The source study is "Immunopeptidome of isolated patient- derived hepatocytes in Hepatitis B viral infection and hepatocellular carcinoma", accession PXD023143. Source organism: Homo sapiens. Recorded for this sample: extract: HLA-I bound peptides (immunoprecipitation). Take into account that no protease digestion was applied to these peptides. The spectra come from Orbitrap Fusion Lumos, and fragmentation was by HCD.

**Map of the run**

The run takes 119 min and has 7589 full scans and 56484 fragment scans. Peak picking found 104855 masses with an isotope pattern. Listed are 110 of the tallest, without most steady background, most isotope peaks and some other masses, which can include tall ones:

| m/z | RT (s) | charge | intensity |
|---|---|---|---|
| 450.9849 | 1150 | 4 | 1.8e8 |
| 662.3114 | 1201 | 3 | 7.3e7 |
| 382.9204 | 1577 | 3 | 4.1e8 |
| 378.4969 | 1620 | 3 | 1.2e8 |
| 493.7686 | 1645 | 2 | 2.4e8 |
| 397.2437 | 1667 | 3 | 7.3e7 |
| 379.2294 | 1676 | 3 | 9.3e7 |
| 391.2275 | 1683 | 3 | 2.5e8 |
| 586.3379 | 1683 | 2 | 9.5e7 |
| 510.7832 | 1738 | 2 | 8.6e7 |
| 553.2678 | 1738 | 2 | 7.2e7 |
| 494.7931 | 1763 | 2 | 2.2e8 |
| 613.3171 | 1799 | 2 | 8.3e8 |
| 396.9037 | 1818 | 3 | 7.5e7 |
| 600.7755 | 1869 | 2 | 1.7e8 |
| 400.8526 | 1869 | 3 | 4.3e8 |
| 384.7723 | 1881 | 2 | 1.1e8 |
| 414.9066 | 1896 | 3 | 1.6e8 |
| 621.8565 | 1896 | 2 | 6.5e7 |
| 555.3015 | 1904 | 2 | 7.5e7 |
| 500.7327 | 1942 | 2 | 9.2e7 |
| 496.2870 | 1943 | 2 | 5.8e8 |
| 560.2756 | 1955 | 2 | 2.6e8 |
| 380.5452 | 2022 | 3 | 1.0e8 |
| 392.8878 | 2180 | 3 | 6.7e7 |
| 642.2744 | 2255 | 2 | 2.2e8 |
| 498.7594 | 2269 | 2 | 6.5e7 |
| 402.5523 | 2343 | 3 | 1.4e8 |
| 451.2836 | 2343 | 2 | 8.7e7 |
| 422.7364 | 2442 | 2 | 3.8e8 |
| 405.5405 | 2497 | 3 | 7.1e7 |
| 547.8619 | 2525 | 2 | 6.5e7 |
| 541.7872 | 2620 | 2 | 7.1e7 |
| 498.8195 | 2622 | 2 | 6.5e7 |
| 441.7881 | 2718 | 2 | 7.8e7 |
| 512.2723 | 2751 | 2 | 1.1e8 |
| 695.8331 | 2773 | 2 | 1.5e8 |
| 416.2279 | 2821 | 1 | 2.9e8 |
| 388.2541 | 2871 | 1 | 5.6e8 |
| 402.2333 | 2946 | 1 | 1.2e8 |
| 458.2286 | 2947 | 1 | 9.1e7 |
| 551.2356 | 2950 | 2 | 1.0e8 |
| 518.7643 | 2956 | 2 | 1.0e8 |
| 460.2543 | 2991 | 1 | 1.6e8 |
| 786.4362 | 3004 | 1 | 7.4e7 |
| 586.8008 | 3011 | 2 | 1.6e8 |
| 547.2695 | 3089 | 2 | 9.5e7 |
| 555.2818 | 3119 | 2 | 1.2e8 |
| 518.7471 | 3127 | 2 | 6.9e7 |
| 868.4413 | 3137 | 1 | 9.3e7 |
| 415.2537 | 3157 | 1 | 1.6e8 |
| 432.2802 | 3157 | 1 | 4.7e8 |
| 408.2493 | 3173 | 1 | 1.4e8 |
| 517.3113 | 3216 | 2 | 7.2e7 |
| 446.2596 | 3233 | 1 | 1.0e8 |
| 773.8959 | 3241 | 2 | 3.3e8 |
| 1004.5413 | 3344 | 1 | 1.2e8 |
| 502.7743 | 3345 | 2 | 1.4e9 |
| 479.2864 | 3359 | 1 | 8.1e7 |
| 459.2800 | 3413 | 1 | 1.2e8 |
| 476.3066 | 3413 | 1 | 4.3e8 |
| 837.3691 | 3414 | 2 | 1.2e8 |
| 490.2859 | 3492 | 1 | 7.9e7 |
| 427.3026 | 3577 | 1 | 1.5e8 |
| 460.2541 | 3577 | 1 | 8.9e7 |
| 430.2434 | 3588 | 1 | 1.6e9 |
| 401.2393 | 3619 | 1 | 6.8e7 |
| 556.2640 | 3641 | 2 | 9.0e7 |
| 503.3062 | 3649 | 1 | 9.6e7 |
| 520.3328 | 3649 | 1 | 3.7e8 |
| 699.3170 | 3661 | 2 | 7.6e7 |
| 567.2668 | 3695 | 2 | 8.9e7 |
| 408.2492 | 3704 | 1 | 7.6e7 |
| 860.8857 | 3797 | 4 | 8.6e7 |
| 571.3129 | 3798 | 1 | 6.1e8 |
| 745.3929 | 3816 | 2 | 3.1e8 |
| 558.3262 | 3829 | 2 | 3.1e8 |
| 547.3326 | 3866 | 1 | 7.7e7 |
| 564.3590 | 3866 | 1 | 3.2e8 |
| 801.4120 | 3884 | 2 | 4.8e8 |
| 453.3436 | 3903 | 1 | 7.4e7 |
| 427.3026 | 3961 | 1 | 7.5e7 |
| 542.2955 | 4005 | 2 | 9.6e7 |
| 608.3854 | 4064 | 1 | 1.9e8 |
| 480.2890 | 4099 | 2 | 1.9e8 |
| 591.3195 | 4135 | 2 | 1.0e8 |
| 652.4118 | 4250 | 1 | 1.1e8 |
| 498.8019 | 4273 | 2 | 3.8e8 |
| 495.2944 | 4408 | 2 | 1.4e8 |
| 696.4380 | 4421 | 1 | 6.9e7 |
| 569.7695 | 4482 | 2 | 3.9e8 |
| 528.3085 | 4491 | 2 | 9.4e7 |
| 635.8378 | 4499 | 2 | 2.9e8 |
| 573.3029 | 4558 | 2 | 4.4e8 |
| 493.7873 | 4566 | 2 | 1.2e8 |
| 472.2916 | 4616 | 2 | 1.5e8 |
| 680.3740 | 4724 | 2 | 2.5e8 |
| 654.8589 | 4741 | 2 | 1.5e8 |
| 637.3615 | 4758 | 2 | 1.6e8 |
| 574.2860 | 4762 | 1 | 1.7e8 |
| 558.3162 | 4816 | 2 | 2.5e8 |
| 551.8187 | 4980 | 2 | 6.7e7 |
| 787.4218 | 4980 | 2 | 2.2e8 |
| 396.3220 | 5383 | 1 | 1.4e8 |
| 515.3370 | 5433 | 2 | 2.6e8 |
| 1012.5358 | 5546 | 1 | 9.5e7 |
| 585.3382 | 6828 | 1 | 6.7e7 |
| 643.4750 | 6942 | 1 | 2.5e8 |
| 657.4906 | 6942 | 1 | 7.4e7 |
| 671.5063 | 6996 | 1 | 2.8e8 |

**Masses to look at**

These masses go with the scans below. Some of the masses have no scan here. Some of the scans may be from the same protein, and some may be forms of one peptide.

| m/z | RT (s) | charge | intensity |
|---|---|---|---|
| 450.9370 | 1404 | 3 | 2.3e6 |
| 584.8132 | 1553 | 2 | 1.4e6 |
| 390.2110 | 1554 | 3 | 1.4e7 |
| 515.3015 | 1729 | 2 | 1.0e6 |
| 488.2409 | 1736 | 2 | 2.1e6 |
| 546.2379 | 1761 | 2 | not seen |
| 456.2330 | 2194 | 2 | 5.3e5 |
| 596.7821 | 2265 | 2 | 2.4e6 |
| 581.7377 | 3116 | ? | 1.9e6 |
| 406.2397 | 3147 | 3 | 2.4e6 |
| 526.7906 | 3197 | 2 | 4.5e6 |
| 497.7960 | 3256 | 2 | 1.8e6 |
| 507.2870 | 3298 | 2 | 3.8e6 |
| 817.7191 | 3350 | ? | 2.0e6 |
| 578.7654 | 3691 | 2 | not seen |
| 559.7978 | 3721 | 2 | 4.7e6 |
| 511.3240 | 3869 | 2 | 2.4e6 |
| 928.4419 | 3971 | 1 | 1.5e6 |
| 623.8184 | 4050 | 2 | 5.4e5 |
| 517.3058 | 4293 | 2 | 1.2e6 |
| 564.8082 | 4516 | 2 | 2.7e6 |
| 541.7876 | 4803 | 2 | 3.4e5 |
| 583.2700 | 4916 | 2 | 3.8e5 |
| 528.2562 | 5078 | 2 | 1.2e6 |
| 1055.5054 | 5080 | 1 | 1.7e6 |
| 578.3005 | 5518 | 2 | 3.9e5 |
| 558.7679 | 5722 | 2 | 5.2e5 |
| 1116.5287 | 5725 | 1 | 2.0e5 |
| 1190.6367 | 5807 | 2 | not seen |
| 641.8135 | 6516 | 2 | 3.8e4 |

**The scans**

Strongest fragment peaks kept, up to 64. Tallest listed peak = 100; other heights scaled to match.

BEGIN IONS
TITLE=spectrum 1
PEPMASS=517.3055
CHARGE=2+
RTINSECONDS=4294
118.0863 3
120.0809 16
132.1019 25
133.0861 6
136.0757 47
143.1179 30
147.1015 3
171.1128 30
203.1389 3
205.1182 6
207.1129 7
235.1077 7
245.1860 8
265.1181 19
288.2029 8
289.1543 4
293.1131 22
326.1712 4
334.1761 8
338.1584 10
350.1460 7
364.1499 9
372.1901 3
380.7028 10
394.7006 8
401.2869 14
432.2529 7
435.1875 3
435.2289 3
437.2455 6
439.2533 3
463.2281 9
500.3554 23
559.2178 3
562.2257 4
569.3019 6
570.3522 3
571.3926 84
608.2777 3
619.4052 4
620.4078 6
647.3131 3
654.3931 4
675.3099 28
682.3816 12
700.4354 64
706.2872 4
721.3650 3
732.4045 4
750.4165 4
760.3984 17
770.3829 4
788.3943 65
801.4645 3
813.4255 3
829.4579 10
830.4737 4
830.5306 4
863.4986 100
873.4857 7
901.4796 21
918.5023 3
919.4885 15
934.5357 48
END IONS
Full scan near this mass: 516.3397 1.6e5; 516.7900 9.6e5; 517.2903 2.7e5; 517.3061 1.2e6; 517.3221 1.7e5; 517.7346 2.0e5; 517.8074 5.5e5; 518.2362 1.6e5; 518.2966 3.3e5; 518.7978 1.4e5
Candidate: VAYEAVLRL, probability 0.99
Fragment assignments:
132.1019	y1
288.2029	y2
401.2869	y3
500.3554	y4
571.3926	y5
700.4354	y6
863.4986	y7
432.2529	y7++
934.5357	y8
171.1128	b2
334.1761	b3
143.1179	a2
207.1129	AY-CO internal
235.1077	AY internal
265.1181	YE-CO internal
293.1131	YE internal
364.1499	AYE internal
435.1875	AYEA internal
136.0757	Imm-Y
Another precursor seems to contribute: IPDHPDLLL (2+, m/z 516.79): y2 245.1860, b3 326.1712, b4 463.2281, y5 570.3522, b6 675.3099, b7 788.3943, b8 901.4796, y8 919.4885

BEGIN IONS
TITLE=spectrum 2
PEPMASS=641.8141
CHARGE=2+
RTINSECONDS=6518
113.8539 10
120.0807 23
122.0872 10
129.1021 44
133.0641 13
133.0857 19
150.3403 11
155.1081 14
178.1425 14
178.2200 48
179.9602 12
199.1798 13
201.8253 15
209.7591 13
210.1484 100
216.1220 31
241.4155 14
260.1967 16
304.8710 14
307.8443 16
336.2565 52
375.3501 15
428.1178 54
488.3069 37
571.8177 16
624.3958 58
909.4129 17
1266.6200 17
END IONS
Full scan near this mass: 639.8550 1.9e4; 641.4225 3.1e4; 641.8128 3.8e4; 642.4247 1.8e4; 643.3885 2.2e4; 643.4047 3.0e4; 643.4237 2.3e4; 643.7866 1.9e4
Candidate: not identified

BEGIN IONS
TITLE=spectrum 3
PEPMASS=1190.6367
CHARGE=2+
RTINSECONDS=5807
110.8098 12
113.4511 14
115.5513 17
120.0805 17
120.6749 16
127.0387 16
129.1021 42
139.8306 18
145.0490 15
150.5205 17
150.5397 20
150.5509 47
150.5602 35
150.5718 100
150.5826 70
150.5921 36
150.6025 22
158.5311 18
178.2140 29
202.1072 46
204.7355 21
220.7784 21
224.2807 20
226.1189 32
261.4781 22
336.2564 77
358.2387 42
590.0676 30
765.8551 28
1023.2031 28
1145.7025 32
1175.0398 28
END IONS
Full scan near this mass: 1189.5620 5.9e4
Candidate: none found

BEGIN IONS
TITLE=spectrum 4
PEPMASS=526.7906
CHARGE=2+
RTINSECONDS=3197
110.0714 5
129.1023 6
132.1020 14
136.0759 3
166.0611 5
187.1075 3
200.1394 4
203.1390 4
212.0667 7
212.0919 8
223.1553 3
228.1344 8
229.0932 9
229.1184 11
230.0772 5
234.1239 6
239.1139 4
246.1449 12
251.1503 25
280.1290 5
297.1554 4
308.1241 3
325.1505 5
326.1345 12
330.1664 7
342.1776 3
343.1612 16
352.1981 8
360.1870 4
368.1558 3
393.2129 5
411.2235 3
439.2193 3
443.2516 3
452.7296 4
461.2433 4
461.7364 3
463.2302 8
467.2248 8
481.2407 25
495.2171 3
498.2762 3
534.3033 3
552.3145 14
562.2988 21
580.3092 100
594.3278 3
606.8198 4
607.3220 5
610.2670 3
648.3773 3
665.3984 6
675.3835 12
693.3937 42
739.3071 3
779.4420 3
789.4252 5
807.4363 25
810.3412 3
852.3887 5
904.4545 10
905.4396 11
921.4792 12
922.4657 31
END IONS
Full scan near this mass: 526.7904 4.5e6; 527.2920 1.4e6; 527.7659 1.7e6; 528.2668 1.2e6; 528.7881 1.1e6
Candidate: IHTEVINNL, probability 0.99
Fragment assignments:
132.1020	y1
246.1449	y2
360.1870	y3
251.1503	b2
352.1981	b3
481.2407	b4
580.3092	b5
693.3937	b6
807.4363	b7
921.4792	b8
461.2433	b8++
228.1344	y2-H2O
229.1184	y2-NH3
342.1776	y3-H2O
343.1612	y3-NH3
922.4657	y8-NH3
461.7364	y8-NH3++
463.2302	b4-H2O
562.2988	b5-H2O
675.3835	b6-H2O
789.4252	b7-H2O
904.4545	b8-NH3
452.7296	b8-NH3++
223.1553	a2
552.3145	a5
665.3984	a6
779.4420	a7
229.0932	NN internal
239.1139	HT internal
330.1664	TEV internal
368.1558	HTE internal
443.2516	TEVI internal
467.2248	HTEV internal
110.0714	Imm-H

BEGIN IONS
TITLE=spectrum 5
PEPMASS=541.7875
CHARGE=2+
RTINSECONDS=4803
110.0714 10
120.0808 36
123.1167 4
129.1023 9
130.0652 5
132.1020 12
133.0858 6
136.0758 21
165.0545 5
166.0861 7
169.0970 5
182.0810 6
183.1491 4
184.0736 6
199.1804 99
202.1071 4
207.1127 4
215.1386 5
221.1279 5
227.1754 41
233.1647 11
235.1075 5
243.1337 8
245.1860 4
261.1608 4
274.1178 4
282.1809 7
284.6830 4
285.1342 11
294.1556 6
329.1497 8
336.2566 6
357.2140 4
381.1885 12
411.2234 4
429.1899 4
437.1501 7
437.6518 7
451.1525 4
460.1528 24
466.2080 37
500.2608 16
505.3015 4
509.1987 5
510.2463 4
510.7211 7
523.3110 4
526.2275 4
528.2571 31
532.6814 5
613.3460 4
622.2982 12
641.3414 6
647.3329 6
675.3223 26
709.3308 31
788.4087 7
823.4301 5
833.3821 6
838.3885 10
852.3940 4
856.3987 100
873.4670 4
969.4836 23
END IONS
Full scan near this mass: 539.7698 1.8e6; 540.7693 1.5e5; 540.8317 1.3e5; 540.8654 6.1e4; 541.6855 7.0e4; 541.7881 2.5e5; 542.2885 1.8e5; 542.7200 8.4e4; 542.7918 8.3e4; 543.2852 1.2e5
Candidate: ILFSGVHFY, probability 0.99
Fragment assignments:
182.0810	y1
329.1497	y2
466.2080	y3
622.2982	y5
709.3308	y6
856.3987	y7
969.4836	y8
227.1754	b2
838.3885	y7-H2O
199.1804	a2
207.1127	FS-CO internal
233.1647	LF-CO internal
235.1075	FS internal
261.1608	LF internal
285.1342	HF internal
294.1556	GVH internal
381.1885	SGVH internal
110.0714	Imm-H
120.0808	Imm-F
136.0758	Imm-Y

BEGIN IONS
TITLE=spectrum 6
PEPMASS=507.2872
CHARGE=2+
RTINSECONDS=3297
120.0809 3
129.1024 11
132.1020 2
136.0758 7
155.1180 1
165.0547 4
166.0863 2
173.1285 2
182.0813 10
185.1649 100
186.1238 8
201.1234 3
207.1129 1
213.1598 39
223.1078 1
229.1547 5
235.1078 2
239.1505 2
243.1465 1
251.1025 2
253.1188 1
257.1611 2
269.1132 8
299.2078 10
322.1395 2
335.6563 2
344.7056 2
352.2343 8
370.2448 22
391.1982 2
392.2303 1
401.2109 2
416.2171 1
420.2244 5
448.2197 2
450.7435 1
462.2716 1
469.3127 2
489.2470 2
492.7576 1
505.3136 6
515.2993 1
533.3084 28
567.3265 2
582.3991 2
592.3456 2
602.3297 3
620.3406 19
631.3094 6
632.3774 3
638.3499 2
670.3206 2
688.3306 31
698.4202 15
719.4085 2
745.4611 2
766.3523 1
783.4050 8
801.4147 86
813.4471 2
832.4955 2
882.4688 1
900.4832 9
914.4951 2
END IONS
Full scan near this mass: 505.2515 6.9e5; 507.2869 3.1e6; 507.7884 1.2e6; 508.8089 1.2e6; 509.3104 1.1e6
Candidate: LVLGKAYSY, probability 0.99
Fragment assignments:
182.0813	y1
269.1132	y2
631.3094	y5
688.3306	y6
801.4147	y7
401.2109	y7++
900.4832	y8
450.7435	y8++
213.1598	b2
582.3991	b6
745.4611	b7
832.4955	b8
251.1025	y2-H2O
670.3206	y6-H2O
783.4050	y7-H2O
882.4688	y8-H2O
185.1649	a2
186.1238	GK internal
207.1129	AY-CO internal
235.1078	AY internal
257.1611	GKA internal
299.2078	LGK internal
322.1395	AYS internal
370.2448	LGKA internal
420.2244	GKAY internal
136.0758	Imm-Y

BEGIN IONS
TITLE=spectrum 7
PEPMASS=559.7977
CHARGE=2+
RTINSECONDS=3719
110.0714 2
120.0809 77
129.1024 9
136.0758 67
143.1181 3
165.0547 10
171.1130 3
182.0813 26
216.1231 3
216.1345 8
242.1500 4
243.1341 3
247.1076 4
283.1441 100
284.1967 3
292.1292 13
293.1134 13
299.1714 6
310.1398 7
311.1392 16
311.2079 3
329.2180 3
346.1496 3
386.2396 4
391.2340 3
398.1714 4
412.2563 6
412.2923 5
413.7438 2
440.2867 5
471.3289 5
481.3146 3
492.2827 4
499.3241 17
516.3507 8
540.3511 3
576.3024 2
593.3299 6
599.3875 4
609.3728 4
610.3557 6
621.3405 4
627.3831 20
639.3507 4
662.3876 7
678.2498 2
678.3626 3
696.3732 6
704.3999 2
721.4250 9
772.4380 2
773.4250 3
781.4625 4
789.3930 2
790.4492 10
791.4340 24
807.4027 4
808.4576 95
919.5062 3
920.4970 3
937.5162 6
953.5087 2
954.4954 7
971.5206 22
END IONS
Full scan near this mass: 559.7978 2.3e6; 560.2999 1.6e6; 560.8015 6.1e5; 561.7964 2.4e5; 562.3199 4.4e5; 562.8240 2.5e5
Candidate: FYSKLGLQY, probability 0.99
Fragment assignments:
182.0813	y1
310.1398	y2
593.3299	y5
721.4250	y6
808.4576	y7
971.5206	y8
311.1392	b2
398.1714	b3
639.3507	b5
696.3732	b6
937.5162	b8
292.1292	y2-H2O
293.1134	y2-NH3
576.3024	y5-NH3
704.3999	y6-NH3
790.4492	y7-H2O
953.5087	y8-H2O
954.4954	y8-NH3
621.3405	b5-H2O
678.3626	b6-H2O
919.5062	b8-H2O
920.4970	b8-NH3
283.1441	a2
143.1181	LG-CO internal
171.1130	LG internal
216.1345	SK internal
242.1500	LQ internal
284.1967	LGL internal
299.1714	GLQ internal
311.2079	SKL-H2O internal
329.2180	SKL internal
386.2396	SKLG internal
412.2563	LGLQ internal
412.2923	KLGL internal
492.2827	YSKL internal
120.0809	Imm-F
136.0758	Imm-Y

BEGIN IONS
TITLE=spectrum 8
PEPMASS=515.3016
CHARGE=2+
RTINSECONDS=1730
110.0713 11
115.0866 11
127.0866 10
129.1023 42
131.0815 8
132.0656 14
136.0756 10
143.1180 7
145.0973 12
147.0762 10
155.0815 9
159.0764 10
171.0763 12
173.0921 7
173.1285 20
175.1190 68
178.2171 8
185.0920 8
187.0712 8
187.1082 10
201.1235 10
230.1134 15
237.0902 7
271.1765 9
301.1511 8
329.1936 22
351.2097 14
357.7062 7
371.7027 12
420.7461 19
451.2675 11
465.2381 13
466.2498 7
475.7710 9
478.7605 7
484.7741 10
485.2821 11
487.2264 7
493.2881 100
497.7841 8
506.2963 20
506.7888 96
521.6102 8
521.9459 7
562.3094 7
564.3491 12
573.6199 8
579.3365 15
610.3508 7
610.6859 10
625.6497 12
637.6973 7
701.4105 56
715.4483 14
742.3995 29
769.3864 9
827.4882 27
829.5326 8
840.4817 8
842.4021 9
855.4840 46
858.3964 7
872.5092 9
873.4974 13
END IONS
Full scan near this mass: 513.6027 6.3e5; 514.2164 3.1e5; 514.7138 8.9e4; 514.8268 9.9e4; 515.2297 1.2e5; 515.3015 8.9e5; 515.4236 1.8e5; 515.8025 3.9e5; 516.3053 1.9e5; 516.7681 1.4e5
Candidate: TARHLYLR, probability 0.99
Fragment assignments:
175.1190	y1
451.2675	y3
564.3491	y4
701.4105	y5
351.2097	y5++
173.0921	b2
329.1936	b3
466.2498	b4
579.3365	b5
742.3995	b6
371.7027	b6++
855.4840	b7
271.1765	y2-NH3
840.4817	y6-NH3
420.7461	y6-NH3++
155.0815	b2-H2O
562.3094	b5-NH3
145.0973	a2
827.4882	a7
506.2963	parent-H2O++
506.7888	parent-NH3++
110.0713	Imm-H
136.0756	Imm-Y

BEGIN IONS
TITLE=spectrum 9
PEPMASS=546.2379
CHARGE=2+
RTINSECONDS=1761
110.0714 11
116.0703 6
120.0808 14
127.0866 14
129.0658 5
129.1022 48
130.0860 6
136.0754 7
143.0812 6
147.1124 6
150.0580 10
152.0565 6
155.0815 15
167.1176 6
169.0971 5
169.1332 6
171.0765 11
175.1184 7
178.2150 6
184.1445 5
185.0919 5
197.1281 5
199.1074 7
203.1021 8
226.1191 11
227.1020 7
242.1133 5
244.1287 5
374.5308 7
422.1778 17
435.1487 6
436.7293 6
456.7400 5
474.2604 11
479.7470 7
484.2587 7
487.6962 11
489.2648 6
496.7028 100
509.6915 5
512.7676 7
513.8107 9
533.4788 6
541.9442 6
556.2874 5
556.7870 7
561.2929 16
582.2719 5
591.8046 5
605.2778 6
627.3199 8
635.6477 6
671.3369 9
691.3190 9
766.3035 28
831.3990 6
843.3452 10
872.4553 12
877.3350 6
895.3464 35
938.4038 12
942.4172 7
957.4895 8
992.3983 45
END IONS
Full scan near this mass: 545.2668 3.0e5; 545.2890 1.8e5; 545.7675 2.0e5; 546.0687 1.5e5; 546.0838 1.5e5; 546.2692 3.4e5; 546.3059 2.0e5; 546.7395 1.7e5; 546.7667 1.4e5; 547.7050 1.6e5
Candidate: VPESRDEEM, probability 0.95
Fragment assignments:
150.0580	y1
766.3035	y6
895.3464	y7
992.3983	y8
496.7028	y8++
197.1281	b2
942.4172	b8
877.3350	y7-H2O
487.6962	y8-H2O++
169.1332	a2

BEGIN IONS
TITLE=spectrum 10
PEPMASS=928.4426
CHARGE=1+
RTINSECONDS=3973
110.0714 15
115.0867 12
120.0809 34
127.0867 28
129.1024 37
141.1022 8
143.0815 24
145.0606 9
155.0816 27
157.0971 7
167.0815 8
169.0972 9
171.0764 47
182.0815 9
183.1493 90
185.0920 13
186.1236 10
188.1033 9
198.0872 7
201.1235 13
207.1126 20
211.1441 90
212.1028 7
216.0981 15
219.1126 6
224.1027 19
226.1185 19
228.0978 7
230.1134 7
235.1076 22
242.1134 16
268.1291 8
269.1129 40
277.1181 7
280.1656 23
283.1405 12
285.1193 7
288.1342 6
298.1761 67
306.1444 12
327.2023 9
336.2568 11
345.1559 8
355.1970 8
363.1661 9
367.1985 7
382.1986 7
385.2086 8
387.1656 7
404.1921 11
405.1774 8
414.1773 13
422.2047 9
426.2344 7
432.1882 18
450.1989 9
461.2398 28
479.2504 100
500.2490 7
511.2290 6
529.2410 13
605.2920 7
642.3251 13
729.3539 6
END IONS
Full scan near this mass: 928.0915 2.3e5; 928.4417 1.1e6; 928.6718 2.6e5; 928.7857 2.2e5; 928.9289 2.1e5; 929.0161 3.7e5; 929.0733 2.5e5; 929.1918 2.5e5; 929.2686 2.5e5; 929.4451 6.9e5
Candidate: SFAGSPLSY, probability 0.98
Fragment assignments:
182.0815	y1
269.1129	y2
382.1986	y3
479.2504	y4
235.1076	b2
306.1444	b3
363.1661	b4
450.1989	b5
461.2398	y4-H2O
605.2920	y6-H2O
345.1559	b4-H2O
432.1882	b5-H2O
529.2410	b6-H2O
642.3251	b7-H2O
729.3539	b8-H2O
207.1126	a2
422.2047	a5
198.0872	AGS-H2O internal
216.0981	AGS internal
224.1027	GSP-H2O internal
242.1134	GSP internal
280.1656	SPL-H2O internal
298.1761	SPL internal
355.1970	GSPL internal
385.2086	SPLS internal
120.0809	Imm-F

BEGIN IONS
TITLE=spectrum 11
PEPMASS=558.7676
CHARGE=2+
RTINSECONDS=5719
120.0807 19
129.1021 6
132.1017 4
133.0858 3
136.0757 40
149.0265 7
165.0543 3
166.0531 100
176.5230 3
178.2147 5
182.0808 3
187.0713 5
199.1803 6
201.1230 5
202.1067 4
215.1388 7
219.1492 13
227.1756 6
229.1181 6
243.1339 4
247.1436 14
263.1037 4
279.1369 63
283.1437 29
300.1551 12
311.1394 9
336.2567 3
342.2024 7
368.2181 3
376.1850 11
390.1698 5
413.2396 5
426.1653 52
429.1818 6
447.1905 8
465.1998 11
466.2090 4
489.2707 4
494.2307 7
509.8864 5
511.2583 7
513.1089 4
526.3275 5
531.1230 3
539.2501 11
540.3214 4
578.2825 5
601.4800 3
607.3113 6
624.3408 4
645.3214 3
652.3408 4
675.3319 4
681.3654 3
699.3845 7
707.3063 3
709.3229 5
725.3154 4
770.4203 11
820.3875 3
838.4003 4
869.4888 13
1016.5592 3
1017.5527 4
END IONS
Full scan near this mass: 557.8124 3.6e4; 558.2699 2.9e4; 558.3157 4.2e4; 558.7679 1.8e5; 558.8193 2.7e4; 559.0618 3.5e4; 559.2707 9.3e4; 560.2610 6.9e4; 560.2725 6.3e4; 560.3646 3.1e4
Candidate: YFDLLGELM(+15.99), probability 0.99
Fragment assignments:
166.0531	y1
279.1369	y2
465.1998	y4
578.2825	y5
311.1394	b2
426.1653	b3
539.2501	b4
652.3408	b5
838.4003	b7
215.1388	y2-CH4SO
390.1698	y3-H2O
447.1905	y4-H2O
820.3875	b7-H2O
283.1437	a2
511.2583	a4
624.3408	a5
187.0713	GE internal
199.1803	LL-CO internal
201.1230	DL-CO internal
227.1756	LL internal
229.1181	DL internal
243.1339	EL internal
263.1037	FD internal
300.1551	LGE internal
342.2024	DLL internal
376.1850	FDL internal
413.2396	LLGE internal
489.2707	FDLL internal
120.0807	Imm-F
136.0757	Imm-Y

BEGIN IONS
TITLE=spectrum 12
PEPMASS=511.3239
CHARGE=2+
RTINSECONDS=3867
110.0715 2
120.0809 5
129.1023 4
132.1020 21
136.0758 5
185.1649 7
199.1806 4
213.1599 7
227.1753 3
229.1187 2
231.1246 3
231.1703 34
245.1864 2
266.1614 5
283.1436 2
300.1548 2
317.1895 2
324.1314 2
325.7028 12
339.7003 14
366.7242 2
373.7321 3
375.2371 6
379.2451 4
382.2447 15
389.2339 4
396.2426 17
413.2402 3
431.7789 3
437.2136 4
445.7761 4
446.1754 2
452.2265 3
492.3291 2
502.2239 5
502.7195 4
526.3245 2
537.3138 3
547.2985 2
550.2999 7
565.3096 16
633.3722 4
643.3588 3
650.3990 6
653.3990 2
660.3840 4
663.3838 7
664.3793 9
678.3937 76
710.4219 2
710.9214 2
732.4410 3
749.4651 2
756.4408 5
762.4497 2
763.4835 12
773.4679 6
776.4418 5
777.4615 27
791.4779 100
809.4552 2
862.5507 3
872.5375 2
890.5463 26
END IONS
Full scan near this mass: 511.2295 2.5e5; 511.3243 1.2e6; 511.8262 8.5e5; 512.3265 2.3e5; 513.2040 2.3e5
Candidate: KHGEIIIVL, probability 0.99
Fragment assignments:
132.1020	y1
231.1703	y2
266.1614	b2
452.2265	b4
565.3096	b5
678.3937	b6
339.7003	b6++
791.4779	b7
396.2426	b7++
890.5463	b8
445.7761	b8++
213.1599	y2-H2O
547.2985	b5-H2O
660.3840	b6-H2O
773.4679	b7-H2O
872.5375	b8-H2O
537.3138	a5
650.3990	a6
763.4835	a7
862.5507	a8
199.1806	II-CO internal
227.1753	II internal
300.1548	GEI internal
324.1314	HGE internal
413.2402	GEII internal
437.2136	HGEI internal
110.0715	Imm-H

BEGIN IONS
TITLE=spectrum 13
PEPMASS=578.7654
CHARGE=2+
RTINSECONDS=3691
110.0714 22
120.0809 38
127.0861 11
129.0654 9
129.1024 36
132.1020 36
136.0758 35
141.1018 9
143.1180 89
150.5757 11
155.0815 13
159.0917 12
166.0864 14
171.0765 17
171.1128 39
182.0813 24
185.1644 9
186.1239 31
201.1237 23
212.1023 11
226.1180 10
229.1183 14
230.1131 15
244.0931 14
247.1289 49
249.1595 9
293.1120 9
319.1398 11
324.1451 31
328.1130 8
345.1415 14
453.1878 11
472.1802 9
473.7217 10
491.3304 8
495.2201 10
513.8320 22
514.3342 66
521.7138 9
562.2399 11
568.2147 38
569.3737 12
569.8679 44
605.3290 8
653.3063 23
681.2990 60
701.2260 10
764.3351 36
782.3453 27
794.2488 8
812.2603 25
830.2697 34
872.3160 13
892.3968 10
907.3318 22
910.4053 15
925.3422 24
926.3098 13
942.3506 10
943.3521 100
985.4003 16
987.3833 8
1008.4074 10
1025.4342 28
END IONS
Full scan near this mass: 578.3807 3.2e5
Candidate: WHEDITQDL, probability 0.98
Fragment assignments:
132.1020	y1
247.1289	y2
324.1451	b2
453.1878	b3
568.2147	b4
681.2990	b5
782.3453	b6
910.4053	b7
1025.4342	b8
229.1183	y2-H2O
764.3351	b6-H2O
892.3968	b7-H2O
1008.4074	b8-NH3
653.3063	a5
345.1415	TQD internal
495.2201	HEDI internal
110.0714	Imm-H
159.0917	Imm-W

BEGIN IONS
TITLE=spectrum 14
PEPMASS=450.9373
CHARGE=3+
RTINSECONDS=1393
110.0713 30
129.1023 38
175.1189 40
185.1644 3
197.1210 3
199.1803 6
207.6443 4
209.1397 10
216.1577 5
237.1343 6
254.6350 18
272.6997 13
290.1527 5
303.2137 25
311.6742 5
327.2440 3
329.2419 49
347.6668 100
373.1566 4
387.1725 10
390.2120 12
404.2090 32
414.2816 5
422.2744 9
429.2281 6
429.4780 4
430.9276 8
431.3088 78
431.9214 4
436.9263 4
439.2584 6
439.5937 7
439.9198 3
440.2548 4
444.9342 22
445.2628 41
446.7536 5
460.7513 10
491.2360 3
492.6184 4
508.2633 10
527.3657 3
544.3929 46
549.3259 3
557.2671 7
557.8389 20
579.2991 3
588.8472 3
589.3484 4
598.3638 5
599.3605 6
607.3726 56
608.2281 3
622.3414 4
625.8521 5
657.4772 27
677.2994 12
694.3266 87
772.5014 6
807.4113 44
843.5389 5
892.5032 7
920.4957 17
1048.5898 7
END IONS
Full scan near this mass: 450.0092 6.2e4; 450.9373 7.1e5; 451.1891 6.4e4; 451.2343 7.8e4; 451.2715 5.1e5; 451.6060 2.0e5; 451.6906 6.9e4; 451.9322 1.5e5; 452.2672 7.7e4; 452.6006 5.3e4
Candidate: HVRDADLLKKR, probability 0.99
Fragment assignments:
175.1189	y1
303.2137	y2
431.3088	y3
216.1577	y3++
544.3929	y4
272.6997	y4++
657.4772	y5
329.2419	y5++
772.5014	y6
843.5389	y7
422.2744	y7++
557.8389	y9++
607.3726	y10++
237.1343	b2
197.1210	b3++
508.2633	b4
254.6350	b4++
579.2991	b5
290.1527	b5++
694.3266	b6
347.6668	b6++
807.4113	b7
404.2090	b7++
920.4957	b8
460.7513	b8++
1048.5898	b9
588.8472	b10++
414.2816	y3-NH3
207.6443	y3-NH3++
527.3657	y4-NH3
549.3259	y9-NH3++
598.3638	y10-H2O++
491.2360	b4-NH3
677.2994	b6-NH3
209.1397	a2
892.5032	a8
444.9342	parent-H2O+++
445.2628	parent-NH3+++
110.0713	Imm-H
589.3484	b10++ isotope

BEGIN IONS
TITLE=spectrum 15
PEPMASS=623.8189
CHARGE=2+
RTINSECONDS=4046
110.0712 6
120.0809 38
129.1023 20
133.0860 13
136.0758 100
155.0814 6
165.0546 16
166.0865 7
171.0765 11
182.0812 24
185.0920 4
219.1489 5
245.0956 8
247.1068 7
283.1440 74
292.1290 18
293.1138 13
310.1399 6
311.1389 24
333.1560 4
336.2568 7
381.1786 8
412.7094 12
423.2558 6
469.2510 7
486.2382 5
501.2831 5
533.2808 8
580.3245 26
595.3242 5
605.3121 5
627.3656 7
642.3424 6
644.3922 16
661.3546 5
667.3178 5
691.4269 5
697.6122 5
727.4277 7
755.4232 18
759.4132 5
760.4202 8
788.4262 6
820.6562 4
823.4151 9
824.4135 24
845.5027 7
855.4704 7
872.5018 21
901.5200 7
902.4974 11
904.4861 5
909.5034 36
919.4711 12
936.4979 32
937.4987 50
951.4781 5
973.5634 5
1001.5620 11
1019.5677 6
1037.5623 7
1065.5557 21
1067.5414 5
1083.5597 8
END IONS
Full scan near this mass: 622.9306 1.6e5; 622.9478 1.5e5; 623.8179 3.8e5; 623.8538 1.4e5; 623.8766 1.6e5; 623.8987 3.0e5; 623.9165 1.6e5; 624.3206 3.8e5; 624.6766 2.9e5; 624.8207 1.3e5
Candidate: YFLRPM(+15.99)LQY, probability 0.99
Fragment assignments:
182.0812	y1
310.1399	y2
667.3178	y5
823.4151	y6
936.4979	y7
1083.5597	y8
311.1389	b2
580.3245	b4
824.4135	b6
412.7094	b6++
937.4987	b7
469.2510	b7++
1065.5557	b8
533.2808	b8++
292.1290	y2-H2O
293.1138	y2-NH3
759.4132	y6-CH4SO
872.5018	y7-CH4SO
1019.5677	y8-CH4SO
1001.5620	b8-CH4SO
283.1440	a2
909.5034	a7
1037.5623	a8
245.0956	PM(+15.99) internal
486.2382	PM(+15.99)LQ internal
120.0809	Imm-F
136.0758	Imm-Y

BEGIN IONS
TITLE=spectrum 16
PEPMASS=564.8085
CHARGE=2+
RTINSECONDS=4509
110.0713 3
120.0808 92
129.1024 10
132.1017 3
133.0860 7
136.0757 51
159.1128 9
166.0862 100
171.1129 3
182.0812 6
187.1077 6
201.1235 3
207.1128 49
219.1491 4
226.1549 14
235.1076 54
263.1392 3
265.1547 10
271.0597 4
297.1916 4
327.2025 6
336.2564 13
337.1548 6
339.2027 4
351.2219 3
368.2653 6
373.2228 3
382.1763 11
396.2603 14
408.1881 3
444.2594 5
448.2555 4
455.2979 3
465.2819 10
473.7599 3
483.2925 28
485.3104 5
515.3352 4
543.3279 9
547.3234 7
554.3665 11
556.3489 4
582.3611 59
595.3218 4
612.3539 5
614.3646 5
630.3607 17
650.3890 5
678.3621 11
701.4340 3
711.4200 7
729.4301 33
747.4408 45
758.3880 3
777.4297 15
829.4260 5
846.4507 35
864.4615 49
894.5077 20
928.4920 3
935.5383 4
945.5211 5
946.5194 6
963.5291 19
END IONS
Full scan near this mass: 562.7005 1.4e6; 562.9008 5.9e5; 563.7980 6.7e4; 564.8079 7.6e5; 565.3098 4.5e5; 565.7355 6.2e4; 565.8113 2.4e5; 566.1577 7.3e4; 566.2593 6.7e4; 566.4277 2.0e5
Candidate: YAFPKAVSVF, probability 0.99
Fragment assignments:
166.0862	y1
265.1547	y2
650.3890	y6
747.4408	y7
894.5077	y8
235.1076	b2
382.1763	b3
678.3621	b6
777.4297	b7
864.4615	b8
963.5291	b9
729.4301	y7-H2O
846.4507	b8-H2O
945.5211	b9-H2O
473.7599	b9-NH3++
207.1128	a2
935.5383	a9
159.1128	VS-CO internal
171.1129	AV internal
187.1077	VS internal
226.1549	PK internal
297.1916	PKA internal
373.2228	FPK internal
396.2603	PKAV internal
444.2594	AFPK internal
483.2925	PKAVS internal
582.3611	PKAVSV internal
120.0808	Imm-F
136.0757	Imm-Y
946.5194	b9-H2O isotope

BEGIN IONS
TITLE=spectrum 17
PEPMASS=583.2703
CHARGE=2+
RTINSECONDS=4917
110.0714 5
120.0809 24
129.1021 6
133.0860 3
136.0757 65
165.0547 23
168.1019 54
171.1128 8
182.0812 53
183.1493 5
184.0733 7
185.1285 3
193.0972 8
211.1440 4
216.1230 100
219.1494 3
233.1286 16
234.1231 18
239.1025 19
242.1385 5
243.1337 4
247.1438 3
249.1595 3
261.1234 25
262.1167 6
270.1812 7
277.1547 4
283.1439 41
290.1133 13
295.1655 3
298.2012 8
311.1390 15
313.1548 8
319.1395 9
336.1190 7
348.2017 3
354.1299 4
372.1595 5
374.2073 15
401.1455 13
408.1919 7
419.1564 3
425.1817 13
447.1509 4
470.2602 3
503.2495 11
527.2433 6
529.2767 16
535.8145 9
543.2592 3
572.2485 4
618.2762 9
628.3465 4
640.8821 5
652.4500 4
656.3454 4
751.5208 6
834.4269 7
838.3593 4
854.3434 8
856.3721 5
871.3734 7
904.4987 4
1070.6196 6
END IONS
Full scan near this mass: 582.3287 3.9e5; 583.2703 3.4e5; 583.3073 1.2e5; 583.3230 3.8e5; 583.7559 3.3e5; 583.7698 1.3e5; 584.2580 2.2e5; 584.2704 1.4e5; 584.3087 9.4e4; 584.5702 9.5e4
Candidate: YFNFGNQLY, probability 0.99
Fragment assignments:
182.0812	y1
295.1655	y2
311.1390	b2
425.1817	b3
572.2485	b4
871.3734	b7
277.1547	y2-H2O
854.3434	b7-NH3
283.1439	a2
319.1395	NFG internal
120.0809	Imm-F
136.0757	Imm-Y

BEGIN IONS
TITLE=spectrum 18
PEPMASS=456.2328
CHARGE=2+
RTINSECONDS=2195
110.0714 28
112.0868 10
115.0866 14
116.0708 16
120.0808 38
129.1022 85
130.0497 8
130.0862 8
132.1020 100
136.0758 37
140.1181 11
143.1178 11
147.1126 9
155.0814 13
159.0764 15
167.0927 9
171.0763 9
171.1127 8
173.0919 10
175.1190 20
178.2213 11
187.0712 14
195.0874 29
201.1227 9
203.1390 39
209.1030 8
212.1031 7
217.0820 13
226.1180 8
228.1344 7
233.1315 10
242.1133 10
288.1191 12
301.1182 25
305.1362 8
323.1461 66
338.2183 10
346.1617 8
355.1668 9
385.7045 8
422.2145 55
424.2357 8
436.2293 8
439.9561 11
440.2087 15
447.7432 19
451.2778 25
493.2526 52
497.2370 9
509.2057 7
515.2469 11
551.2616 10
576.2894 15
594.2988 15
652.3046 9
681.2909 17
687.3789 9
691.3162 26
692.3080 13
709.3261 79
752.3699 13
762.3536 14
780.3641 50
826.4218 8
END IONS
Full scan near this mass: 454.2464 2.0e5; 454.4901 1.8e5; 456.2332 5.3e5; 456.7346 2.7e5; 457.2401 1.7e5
Candidate: GHQVATDAL, probability 0.99
Fragment assignments:
132.1020	y1
203.1390	y2
195.0874	b2
323.1461	b3
422.2145	b4
493.2526	b5
594.2988	b6
709.3261	b7
355.1668	b7++
780.3641	b8
305.1362	b3-H2O
576.2894	b6-H2O
691.3162	b7-H2O
346.1617	b7-H2O++
762.3536	b8-H2O
167.0927	a2
752.3699	a8
143.1178	VA-CO internal
155.0814	AT-H2O internal
159.0764	DA-CO internal
171.1127	VA internal
173.0919	AT internal
187.0712	DA internal
217.0820	TD internal
228.1344	QV internal
288.1191	ATD internal
436.2293	HQVA internal
110.0714	Imm-H

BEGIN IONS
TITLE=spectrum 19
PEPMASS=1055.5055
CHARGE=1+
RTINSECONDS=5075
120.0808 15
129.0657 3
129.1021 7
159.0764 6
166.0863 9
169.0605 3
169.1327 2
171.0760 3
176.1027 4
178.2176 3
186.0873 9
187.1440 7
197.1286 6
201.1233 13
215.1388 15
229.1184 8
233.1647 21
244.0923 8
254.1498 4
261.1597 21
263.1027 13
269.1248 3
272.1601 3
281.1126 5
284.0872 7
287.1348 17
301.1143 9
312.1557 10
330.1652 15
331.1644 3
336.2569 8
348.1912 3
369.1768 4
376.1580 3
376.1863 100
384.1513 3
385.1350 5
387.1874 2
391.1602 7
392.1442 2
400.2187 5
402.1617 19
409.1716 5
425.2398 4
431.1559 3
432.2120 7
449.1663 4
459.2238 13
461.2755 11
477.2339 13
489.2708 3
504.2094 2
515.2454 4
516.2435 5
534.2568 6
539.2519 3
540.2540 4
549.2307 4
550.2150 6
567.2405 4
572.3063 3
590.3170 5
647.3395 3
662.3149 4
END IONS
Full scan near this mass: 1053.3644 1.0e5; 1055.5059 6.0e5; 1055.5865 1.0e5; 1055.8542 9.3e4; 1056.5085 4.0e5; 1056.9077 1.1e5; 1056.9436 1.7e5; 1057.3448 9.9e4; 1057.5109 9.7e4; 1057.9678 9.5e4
Candidate: LFDITGQDF, probability 0.99
Fragment assignments:
166.0863	y1
281.1126	y2
409.1716	y3
567.2405	y5
261.1597	b2
376.1863	b3
489.2708	b4
590.3170	b5
647.3395	b6
263.1027	y2-H2O
391.1602	y3-H2O
449.1663	y4-NH3
549.2307	y5-H2O
550.2150	y5-NH3
662.3149	y6-H2O
572.3063	b5-H2O
233.1647	a2
348.1912	a3
461.2755	a4
159.0764	TG internal
186.0873	GQ internal
187.1440	IT-CO internal
197.1286	IT-H2O internal
201.1233	DI-CO internal
215.1388	IT internal
229.1184	DI internal
244.0923	QD internal
254.1498	ITG-H2O internal
269.1248	TGQ-H2O internal
272.1601	ITG internal
287.1348	TGQ internal
301.1143	GQD internal
312.1557	DIT-H2O internal
330.1652	DIT internal
387.1874	DITG internal
400.2187	ITGQ internal
402.1617	TGQD internal
477.2339	FDIT internal
120.0808	Imm-F

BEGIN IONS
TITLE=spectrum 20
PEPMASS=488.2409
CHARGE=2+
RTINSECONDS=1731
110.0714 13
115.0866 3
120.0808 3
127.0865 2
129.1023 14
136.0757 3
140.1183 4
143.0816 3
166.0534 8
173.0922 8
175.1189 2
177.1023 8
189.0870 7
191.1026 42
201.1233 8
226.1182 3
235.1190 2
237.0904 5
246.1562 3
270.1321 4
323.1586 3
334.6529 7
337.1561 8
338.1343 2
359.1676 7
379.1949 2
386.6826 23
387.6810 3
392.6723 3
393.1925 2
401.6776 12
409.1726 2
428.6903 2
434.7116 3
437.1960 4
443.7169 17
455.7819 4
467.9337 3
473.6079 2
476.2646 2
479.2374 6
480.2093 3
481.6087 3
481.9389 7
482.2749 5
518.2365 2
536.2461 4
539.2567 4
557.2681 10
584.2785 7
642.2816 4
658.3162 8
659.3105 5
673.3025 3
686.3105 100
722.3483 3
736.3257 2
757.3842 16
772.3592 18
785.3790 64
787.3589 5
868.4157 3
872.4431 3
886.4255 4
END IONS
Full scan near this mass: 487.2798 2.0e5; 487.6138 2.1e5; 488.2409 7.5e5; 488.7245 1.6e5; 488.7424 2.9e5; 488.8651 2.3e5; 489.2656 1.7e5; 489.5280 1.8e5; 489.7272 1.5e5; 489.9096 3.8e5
Candidate: SRDPTEVTA, probability 0.99
Fragment assignments:
191.1026	y2
359.1676	b3
557.2681	b5
686.3105	b6
785.3790	b7
393.1925	b7++
886.4255	b8
443.7169	b8++
173.0922	y2-H2O
539.2567	b5-H2O
270.1321	b5-H2O++
334.6529	b6-H2O++
868.4157	b8-H2O
434.7116	b8-H2O++
658.3162	a6
757.3842	a7
479.2374	parent-H2O++
201.1233	VT internal

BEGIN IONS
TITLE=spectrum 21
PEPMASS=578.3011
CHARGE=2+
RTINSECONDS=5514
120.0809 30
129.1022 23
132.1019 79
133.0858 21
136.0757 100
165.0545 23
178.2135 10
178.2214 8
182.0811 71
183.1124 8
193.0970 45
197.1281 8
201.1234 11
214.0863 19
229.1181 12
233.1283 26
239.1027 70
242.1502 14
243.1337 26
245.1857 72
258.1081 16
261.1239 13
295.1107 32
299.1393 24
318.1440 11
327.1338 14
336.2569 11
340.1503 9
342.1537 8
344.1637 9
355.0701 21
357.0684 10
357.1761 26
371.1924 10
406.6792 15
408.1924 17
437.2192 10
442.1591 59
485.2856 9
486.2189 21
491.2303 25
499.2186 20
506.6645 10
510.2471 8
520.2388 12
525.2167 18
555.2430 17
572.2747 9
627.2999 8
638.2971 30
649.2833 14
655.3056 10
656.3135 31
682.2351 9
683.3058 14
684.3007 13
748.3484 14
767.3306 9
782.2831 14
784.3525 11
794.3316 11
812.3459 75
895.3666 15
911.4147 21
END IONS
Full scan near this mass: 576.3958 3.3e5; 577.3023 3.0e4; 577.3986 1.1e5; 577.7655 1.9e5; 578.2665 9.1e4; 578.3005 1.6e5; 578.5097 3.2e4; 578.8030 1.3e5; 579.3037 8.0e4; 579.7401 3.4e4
Candidate: YYDLQEVLL, probability 0.99
Fragment assignments:
132.1019	y1
245.1857	y2
327.1338	b2
442.1591	b3
555.2430	b4
683.3058	b5
812.3459	b6
911.4147	b7
794.3316	b6-H2O
299.1393	a2
655.3056	a5
784.3525	a6
357.1761	DLQ internal
371.1924	LQE internal
486.2189	DLQE internal
520.2388	YDLQ internal
136.0757	Imm-Y

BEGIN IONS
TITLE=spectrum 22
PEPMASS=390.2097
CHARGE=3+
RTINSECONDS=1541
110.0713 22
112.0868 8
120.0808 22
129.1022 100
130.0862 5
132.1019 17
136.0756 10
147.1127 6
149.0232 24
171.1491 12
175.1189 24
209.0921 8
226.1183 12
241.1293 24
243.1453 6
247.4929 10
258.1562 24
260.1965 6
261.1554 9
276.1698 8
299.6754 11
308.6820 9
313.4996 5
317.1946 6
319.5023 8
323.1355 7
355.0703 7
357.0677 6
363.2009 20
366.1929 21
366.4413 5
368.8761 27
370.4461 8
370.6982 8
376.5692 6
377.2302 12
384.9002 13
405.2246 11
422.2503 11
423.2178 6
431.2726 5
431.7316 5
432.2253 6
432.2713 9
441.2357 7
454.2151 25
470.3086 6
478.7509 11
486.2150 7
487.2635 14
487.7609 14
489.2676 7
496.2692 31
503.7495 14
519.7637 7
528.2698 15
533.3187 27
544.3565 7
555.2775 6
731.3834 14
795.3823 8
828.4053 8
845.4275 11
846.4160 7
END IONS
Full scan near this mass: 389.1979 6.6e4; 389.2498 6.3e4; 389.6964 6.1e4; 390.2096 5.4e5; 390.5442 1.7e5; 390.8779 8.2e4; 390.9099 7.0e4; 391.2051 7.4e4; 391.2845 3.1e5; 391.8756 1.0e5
Candidate: TRFKM(+15.99)DNKL, probability 0.99
Fragment assignments:
132.1019	y1
260.1965	y2
489.2676	y4
258.1562	b2
405.2246	b3
533.3187	b4
795.3823	b6
241.1293	b2-NH3
731.3834	b6-CH4SO
845.4275	b7-CH4SO
377.2302	a3
368.8761	parent-CH4SO+++
112.0868	Imm-R-NH3
120.0808	Imm-F

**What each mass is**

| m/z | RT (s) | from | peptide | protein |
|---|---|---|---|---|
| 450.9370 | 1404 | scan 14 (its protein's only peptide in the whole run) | HVRDADLLKKR | EHBP1L1 (rests on one peptide) |
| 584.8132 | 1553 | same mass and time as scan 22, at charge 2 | TRFKM(+15.99)DNKL | KYNU |
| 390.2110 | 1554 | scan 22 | TRFKM(+15.99)DNKL | KYNU |
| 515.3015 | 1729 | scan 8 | TARHLYLR | RPS19 |
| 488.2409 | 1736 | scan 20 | SRDPTEVTA | PKLR |
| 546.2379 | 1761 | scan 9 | VPESRDEEM | SETX |
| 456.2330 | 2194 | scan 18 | GHQVATDAL | RTCB |
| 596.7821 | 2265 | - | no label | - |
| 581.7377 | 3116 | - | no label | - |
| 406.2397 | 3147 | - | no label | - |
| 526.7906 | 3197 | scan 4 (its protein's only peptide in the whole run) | IHTEVINNL | AGMO (rests on one peptide) |
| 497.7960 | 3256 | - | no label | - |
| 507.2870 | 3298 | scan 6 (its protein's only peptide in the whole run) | LVLGKAYSY | TMEM39B (rests on one peptide) |
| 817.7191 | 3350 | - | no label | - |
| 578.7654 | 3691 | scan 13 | WHEDITQDL | EP300 |
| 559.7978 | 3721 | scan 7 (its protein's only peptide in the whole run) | FYSKLGLQY | SETDB1 (rests on one peptide) |
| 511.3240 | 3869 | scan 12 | KHGEIIIVL | STAM2 |
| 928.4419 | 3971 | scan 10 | SFAGSPLSY | PKLR |
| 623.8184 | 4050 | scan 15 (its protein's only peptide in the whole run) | YFLRPM(+15.99)LQY | IPO5 (rests on one peptide) |
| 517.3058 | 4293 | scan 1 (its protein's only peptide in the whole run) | VAYEAVLRL | SLC25A47 (rests on one peptide) |
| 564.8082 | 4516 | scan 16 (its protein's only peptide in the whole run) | YAFPKAVSVF | SLC16A3 (rests on one peptide) |
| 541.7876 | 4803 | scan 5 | ILFSGVHFY | KYNU |
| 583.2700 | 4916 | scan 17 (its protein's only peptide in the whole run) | YFNFGNQLY | LPCAT3 (rests on one peptide) |
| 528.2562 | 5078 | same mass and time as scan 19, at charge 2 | LFDITGQDF | SETX |
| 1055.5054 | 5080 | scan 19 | LFDITGQDF | SETX |
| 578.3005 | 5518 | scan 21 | YYDLQEVLL | SETX |
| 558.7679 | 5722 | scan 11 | YFDLLGELM(+15.99) | TRPC4AP |
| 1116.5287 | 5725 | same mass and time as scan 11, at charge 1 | YFDLLGELM(+15.99) | TRPC4AP |
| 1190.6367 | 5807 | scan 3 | no label | - |
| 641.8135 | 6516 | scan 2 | no label | - |

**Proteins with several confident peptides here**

- Scans 5 and 22: 2 peptides of Kynureninase (KYNU, Q16719). These scans cover residues 218-226 and 312-320 of its 465 residues.
- Scans 9, 19 and 21: 3 peptides of Probable helicase senataxin (SETX, Q7Z333). These scans cover residues 98-106, 186-194 and 919-927 of its 2677 residues.
- Scans 10 and 20: 2 peptides of Pyruvate kinase PKLR (PKLR, P30613). These scans cover residues 140-148 and 448-456 of its 574 residues.